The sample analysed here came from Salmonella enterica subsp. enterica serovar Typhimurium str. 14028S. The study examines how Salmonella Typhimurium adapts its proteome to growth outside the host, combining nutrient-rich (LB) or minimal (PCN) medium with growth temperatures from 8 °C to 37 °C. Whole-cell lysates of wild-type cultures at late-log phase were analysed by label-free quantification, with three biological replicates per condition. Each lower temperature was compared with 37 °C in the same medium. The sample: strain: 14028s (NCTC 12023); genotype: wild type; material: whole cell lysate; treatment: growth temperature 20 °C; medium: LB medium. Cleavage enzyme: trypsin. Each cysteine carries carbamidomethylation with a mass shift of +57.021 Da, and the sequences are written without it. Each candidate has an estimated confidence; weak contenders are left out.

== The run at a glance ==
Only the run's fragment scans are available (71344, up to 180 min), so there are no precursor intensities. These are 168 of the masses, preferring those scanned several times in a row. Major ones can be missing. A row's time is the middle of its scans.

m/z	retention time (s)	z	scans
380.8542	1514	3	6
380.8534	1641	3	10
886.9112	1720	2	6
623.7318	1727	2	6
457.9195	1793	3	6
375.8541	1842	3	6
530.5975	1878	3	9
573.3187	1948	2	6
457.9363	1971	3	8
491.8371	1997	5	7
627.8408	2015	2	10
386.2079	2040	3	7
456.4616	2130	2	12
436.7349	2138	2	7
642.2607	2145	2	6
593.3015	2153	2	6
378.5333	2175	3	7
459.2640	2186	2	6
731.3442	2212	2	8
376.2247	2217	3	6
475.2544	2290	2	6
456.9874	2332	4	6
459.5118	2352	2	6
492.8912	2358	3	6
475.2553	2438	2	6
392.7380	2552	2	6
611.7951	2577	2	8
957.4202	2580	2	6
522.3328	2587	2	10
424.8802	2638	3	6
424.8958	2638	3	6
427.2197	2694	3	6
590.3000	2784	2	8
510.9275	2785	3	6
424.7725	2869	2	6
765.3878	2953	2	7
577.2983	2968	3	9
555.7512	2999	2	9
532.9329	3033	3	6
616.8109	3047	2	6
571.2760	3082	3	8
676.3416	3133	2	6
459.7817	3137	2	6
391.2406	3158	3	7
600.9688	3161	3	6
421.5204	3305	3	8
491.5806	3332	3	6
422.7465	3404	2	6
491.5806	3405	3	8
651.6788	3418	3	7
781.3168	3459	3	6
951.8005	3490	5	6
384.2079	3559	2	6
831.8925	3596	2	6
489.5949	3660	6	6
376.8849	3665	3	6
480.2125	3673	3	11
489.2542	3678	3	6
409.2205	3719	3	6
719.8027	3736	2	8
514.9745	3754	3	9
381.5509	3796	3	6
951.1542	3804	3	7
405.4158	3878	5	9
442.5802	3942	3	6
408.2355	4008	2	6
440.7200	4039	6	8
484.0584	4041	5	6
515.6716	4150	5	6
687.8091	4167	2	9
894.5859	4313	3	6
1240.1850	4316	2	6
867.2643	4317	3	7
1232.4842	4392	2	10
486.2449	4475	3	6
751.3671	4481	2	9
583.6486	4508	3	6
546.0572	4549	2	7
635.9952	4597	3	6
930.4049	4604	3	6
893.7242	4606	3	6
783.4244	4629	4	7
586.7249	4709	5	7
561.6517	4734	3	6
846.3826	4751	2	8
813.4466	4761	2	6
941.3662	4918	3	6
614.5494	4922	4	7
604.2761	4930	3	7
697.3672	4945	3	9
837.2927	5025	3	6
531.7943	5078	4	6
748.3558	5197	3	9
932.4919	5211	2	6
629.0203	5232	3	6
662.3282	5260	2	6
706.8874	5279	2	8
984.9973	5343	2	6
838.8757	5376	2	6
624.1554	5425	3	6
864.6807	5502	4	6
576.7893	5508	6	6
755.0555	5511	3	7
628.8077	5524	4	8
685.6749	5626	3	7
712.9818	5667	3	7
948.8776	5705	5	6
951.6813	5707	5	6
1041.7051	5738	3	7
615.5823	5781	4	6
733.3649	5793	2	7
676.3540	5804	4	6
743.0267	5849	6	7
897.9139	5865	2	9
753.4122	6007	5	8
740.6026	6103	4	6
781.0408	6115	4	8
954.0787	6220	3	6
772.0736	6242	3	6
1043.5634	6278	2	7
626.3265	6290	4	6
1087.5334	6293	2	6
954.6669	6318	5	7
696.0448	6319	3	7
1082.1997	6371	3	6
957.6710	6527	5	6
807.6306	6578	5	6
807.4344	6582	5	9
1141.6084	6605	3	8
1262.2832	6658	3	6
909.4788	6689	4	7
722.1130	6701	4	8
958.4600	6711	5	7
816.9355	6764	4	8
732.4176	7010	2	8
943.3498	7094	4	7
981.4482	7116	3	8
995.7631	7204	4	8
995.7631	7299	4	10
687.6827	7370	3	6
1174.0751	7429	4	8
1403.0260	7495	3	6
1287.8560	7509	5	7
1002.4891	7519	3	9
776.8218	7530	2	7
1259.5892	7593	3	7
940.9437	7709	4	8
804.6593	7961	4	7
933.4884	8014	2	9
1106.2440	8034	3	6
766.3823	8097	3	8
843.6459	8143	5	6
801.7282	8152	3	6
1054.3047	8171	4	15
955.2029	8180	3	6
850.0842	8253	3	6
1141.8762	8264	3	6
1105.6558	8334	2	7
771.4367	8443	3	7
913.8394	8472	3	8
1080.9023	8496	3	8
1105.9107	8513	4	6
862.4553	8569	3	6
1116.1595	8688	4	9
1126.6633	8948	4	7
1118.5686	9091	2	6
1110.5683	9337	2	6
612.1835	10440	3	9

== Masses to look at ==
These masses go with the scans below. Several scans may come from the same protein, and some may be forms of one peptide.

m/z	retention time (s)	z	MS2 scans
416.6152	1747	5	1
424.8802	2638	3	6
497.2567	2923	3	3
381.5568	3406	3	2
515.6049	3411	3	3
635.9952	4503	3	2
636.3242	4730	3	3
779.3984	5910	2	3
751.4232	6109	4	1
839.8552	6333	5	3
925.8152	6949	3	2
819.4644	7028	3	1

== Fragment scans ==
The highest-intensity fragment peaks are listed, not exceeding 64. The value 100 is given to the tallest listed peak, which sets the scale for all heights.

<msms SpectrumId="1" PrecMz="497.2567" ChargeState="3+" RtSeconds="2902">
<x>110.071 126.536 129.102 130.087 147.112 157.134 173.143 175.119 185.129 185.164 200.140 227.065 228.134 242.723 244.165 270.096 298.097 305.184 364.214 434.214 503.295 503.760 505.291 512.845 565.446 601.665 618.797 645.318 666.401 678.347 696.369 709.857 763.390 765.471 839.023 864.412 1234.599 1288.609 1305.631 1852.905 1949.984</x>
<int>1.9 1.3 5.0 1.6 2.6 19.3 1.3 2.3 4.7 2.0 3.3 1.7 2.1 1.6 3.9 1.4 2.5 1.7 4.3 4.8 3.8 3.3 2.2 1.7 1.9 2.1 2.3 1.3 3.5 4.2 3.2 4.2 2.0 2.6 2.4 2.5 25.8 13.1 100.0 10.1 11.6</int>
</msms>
Plausible peptides:
1) ALANNMTRDTLNR | 0.99
Source protein: Probable transcriptional regulatory protein YebC (yebC, P67179)
Identified fragments:
y1: 175.119
y4: 503.295
y8²⁺: 503.760
y10: 1234.599
y11: 1305.631
y12²⁺: 709.857
b2: 185.129
y11-NH3: 1288.609
a2: 157.134
int. LN-CO: 200.140
int. LN: 228.134

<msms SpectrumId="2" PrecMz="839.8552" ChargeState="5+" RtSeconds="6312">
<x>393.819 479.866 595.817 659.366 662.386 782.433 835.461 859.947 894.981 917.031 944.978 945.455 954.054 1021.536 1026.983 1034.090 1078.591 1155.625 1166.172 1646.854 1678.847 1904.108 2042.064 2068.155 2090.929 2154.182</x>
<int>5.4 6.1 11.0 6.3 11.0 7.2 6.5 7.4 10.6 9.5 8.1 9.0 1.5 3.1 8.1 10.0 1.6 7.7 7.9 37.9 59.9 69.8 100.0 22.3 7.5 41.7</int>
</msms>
Plausible peptides:
1) IQVSPTKPLATQRDLALAYSPGVAAPCLEIEKDPLAAYK | 0.60
2) something unlisted | 0.40
Source protein: NADP-dependent malic enzyme (maeB, Q9ZFV8), if the peptide is right
Identified fragments:
y6: 662.386
y14: 1646.854
y16²⁺: 894.981
y19: 2042.064
y19²⁺: 1021.536
b17²⁺: 917.031
b18: 1904.108
b19²⁺: 1034.090
b20: 2154.182

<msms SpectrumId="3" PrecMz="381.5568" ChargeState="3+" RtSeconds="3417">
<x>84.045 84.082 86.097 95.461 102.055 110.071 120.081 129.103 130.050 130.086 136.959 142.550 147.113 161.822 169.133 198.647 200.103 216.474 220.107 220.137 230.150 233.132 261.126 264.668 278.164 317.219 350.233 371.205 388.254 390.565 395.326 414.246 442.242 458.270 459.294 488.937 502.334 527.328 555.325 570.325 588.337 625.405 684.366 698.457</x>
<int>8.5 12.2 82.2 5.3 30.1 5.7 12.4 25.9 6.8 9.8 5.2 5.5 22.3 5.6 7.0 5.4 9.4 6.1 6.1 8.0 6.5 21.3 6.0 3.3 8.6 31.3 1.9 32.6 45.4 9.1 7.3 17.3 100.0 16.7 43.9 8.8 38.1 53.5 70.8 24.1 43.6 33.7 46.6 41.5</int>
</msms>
Plausible peptides:
1) VRDALEAAGLK | 0.99
Source protein: Probable transcriptional regulatory protein YebC (yebC, P67179)
Identified fragments:
y1: 147.113
y3: 317.219
y4: 388.254
y5: 459.294
y5²⁺: 230.150
y6: 588.337
b3: 371.205
b4: 442.242
b5: 555.325
b5²⁺: 278.164
b6: 684.366
y1-H2O: 129.103
y1-NH3: 130.086
y6-H2O: 570.325
a4: 414.246
a5: 527.328
int. AAG: 200.103
immonium E-H2O: 84.045
immonium K-NH3: 84.082
immonium L/I: 86.097
immonium E: 102.055

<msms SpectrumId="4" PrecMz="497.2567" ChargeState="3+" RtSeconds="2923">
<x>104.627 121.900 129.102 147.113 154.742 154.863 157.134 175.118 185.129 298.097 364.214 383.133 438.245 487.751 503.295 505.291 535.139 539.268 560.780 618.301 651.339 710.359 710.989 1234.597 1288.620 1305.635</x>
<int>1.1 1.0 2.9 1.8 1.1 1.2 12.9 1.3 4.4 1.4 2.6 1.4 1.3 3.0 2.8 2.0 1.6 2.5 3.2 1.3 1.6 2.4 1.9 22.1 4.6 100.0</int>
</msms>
The same precursor as scan 1 and at about the same time. Shared peaks include that scan's b2, y1, y4, y10 and y11.
Plausible peptides:
1) ALANNMTRDTLNR | 0.99
Source protein: Probable transcriptional regulatory protein YebC (yebC, P67179)
Identified fragments:
y1: 175.118
y4: 503.295
y9²⁺: 560.780
y10: 1234.597
y11: 1305.635
b2: 185.129
a2: 157.134

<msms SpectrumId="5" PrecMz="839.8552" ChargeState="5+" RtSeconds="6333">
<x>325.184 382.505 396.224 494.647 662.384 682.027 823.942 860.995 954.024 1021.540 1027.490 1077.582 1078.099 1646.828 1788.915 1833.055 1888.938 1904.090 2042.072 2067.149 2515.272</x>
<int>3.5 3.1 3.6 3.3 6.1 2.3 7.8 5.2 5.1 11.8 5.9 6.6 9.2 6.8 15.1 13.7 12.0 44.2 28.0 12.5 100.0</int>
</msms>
Plausible peptides:
1) IQVSPTKPLATQRDLALAYSPGVAAPCLEIEKDPLAAYK | 0.60
2) something unlisted | 0.40
Source protein: NADP-dependent malic enzyme (maeB, Q9ZFV8), if the peptide is right
Identified fragments:
y6: 662.384
y14: 1646.828
y14²⁺: 823.942
y16: 1788.915
y19: 2042.072
y19²⁺: 1021.540
b17: 1833.055
b18: 1904.090
b19: 2067.149
b20²⁺: 1077.582
int. PGVA: 325.184
int. PGVAA: 396.224

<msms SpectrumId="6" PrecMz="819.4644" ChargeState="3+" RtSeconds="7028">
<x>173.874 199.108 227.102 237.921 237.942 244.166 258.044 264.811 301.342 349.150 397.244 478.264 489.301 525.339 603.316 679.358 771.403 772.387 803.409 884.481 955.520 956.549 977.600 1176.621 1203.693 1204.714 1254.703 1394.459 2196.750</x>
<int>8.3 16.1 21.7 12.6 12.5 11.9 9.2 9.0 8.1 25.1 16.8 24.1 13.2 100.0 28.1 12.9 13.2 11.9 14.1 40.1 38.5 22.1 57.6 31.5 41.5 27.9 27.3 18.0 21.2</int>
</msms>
Plausible peptides:
1) MARAPMILALANPEPEILPPLAK | 0.90
Source protein: NADP-dependent malic enzyme (maeB, Q9ZFV8)
Identified fragments:
y5: 525.339
y9: 977.600
y9²⁺: 489.301
y11: 1203.693
b7: 771.403
b8: 884.481
b9: 955.520
b9²⁺: 478.264
y18-H2O²⁺: 956.549
int. PE-CO: 199.108
int. PE: 227.102

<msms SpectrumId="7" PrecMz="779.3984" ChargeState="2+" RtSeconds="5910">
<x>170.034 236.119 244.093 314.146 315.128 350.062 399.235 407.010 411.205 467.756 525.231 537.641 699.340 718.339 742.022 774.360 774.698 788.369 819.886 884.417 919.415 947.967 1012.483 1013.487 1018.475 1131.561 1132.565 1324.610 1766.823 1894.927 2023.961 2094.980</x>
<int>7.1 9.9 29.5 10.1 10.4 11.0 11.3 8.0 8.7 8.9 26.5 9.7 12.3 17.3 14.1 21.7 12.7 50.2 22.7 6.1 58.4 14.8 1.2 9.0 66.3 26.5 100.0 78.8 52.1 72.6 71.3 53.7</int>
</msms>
Plausible peptides:
1) GAANILVMPNMEAAR | 0.90
Source protein: NADP-dependent malic enzyme (maeB, Q9ZFV8)
Identified fragments:
y7: 788.369
y8: 919.415
y9: 1018.475
y10: 1131.561
b4: 314.146

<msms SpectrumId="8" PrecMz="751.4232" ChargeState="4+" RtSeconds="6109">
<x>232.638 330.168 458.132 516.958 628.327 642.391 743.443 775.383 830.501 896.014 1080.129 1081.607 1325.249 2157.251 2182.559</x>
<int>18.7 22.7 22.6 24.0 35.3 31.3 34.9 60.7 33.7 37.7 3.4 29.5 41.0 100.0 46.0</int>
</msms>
Plausible peptides:
1) VSSSEGVTVGPVLMGVSKPVHVLTPIASVR | 0.60
2) something unlisted | 0.40
Source protein: NADP-dependent malic enzyme (maeB, Q9ZFV8), if the peptide is right
Identified fragments:
y6: 642.391
y7: 743.443
y16²⁺: 830.501
y17²⁺: 896.014
y21: 2157.251

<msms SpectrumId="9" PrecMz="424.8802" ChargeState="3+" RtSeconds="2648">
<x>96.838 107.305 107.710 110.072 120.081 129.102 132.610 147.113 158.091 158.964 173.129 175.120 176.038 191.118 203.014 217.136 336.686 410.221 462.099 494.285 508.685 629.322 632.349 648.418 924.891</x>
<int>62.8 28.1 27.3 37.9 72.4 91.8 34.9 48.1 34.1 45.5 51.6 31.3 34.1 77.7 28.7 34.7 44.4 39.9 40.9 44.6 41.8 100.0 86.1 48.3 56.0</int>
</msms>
Plausible peptides: unidentified

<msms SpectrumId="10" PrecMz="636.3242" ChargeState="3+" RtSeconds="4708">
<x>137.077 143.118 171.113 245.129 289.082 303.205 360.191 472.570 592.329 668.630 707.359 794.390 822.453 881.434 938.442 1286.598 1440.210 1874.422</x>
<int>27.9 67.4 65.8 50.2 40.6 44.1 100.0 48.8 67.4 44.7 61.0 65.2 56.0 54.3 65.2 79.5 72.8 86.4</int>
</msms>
Plausible peptides:
1) VALLSHSNFGSSN[Deamidated]SLSASK | 0.90
Source protein: NADP-dependent malic enzyme (maeB, Q9ZFV8)
Identified fragments:
y6: 592.329
y7: 707.359
y8: 794.390
y9: 881.434
y10: 938.442
y13: 1286.598
b2: 171.113
b8: 822.453
a2: 143.118

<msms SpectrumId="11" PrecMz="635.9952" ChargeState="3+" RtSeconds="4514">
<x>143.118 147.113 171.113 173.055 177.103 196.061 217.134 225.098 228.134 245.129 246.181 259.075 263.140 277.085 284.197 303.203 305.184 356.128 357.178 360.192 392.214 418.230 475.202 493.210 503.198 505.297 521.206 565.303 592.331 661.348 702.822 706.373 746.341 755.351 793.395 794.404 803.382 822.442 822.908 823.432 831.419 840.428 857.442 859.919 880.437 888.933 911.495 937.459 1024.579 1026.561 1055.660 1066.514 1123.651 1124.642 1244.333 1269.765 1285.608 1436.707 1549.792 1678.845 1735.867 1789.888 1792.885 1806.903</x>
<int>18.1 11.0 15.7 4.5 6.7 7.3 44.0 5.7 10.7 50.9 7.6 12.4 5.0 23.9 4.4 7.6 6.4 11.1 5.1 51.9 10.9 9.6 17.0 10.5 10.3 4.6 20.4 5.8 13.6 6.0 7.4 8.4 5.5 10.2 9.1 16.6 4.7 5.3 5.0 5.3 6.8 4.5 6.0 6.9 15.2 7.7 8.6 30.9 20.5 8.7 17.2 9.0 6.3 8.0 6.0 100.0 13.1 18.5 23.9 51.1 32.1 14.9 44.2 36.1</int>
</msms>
Against scan 10, this peptide measures about 0.99 Da lighter. The peaks in common include scan 10's b2, b8 and y6. Moved by the same mass: that scan's y7 to 706.373, y9 to 880.437, y10 to 937.459, y13 to 1285.608.
Plausible peptides:
1) VALLSHSNFGSSNSLSASK | 0.99
Source protein: NADP-dependent malic enzyme (maeB, Q9ZFV8)
Identified fragments:
y1: 147.113
y3: 305.184
y4: 392.214
y5: 505.297
y6: 592.331
y7: 706.373
y9: 880.437
y10: 937.459
y13: 1285.608
y15²⁺: 755.351
y17: 1735.867
y18: 1806.903
b2: 171.113
b3: 284.197
b8: 822.442
y11-H2O: 1066.514
y14-H2O²⁺: 702.822
y15-H2O²⁺: 746.341
y16-NH3²⁺: 803.382
y17-NH3²⁺: 859.919
y18-NH3: 1789.888
a2: 143.118

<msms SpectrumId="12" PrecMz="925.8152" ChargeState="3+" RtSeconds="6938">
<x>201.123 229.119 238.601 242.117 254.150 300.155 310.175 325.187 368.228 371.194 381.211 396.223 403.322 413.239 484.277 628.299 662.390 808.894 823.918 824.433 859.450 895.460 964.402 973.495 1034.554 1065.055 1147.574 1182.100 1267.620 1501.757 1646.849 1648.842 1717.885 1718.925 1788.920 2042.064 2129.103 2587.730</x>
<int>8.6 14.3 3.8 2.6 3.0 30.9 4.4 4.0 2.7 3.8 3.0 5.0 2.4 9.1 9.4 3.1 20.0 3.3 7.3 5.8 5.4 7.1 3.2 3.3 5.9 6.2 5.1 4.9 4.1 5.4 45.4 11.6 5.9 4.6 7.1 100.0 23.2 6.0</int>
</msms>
Plausible peptides:
1) DLALAYSPGVAAPCLEIEKDPLAAYK | 0.99
Source protein: NADP-dependent malic enzyme (maeB, Q9ZFV8)
Identified fragments:
y2: 310.175
y3: 381.211
y6: 662.390
y9: 1034.554
y14: 1646.849
y14²⁺: 823.918
y15: 1717.885
y15²⁺: 859.450
y16: 1788.920
y19: 2042.064
y20: 2129.103
y20²⁺: 1065.055
y22²⁺: 1182.100
b2: 229.119
b3: 300.155
b4: 413.239
b5: 484.277
a2: 201.123
int. PGV: 254.150
int. PGVA: 325.187
int. PGVAA: 396.223

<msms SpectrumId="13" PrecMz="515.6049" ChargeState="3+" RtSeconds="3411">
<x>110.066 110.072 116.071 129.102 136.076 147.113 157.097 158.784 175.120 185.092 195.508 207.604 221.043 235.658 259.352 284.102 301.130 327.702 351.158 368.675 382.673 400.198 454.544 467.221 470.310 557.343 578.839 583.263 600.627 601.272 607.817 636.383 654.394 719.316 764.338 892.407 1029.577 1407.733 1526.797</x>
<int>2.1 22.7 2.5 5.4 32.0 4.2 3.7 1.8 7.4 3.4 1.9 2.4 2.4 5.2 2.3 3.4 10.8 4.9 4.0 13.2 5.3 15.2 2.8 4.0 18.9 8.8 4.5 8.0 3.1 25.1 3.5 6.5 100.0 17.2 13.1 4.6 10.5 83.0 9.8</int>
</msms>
Plausible peptides: unassigned
Several fragments fit a peptide of similar m/z: YHVSNYQPSPVVR/3 at m/z 515.93, with y1 175.120, b2 301.130, b3 400.198, y4 470.310, y5 557.343, b5 601.272, y6 654.394, b6 764.338

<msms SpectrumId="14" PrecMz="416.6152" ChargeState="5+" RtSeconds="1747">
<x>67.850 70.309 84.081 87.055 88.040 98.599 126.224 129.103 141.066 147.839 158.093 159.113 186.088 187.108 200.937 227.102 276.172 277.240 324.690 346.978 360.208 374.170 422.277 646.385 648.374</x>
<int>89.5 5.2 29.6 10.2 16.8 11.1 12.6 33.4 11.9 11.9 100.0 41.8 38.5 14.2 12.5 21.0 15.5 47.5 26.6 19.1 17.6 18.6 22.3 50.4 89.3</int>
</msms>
Plausible peptides: unidentified

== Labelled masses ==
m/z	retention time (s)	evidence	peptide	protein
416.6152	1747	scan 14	not assigned	-
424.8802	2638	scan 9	not assigned	-
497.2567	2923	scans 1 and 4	ALANNMTRDTLNR	yebC
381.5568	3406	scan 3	VRDALEAAGLK	yebC
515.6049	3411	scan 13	not assigned	-
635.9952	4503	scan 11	VALLSHSNFGSSNSLSASK	maeB
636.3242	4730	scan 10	VALLSHSNFGSSN[Deamidated]SLSASK	maeB
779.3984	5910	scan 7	GAANILVMPNMEAAR	maeB
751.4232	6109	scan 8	VSSSEGVTVGPVLMGVSKPVHVLTPIASVR (uncertain)	maeB, if the peptide is right
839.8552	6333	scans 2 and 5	IQVSPTKPLATQRDLALAYSPGVAAPCLEIEKDPLAAYK (uncertain)	maeB, if the peptide is right
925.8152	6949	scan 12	DLALAYSPGVAAPCLEIEKDPLAAYK	maeB
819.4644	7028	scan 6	MARAPMILALANPEPEILPPLAK	maeB

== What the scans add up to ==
- Scans 1, 3 and 4: 2 peptides of Probable transcriptional regulatory protein YebC (yebC, P67179). These scans cover residues 56-68 and 182-192 of its 246 residues.
- Scans 6, 7, 10, 11 and 12: 4 peptides of NADP-dependent malic enzyme (maeB, Q9ZFV8). These scans cover residues 34-59, 277-299, 629-647 and 690-704 of its 759 residues. Scans 2, 5 and 8 may belong here too.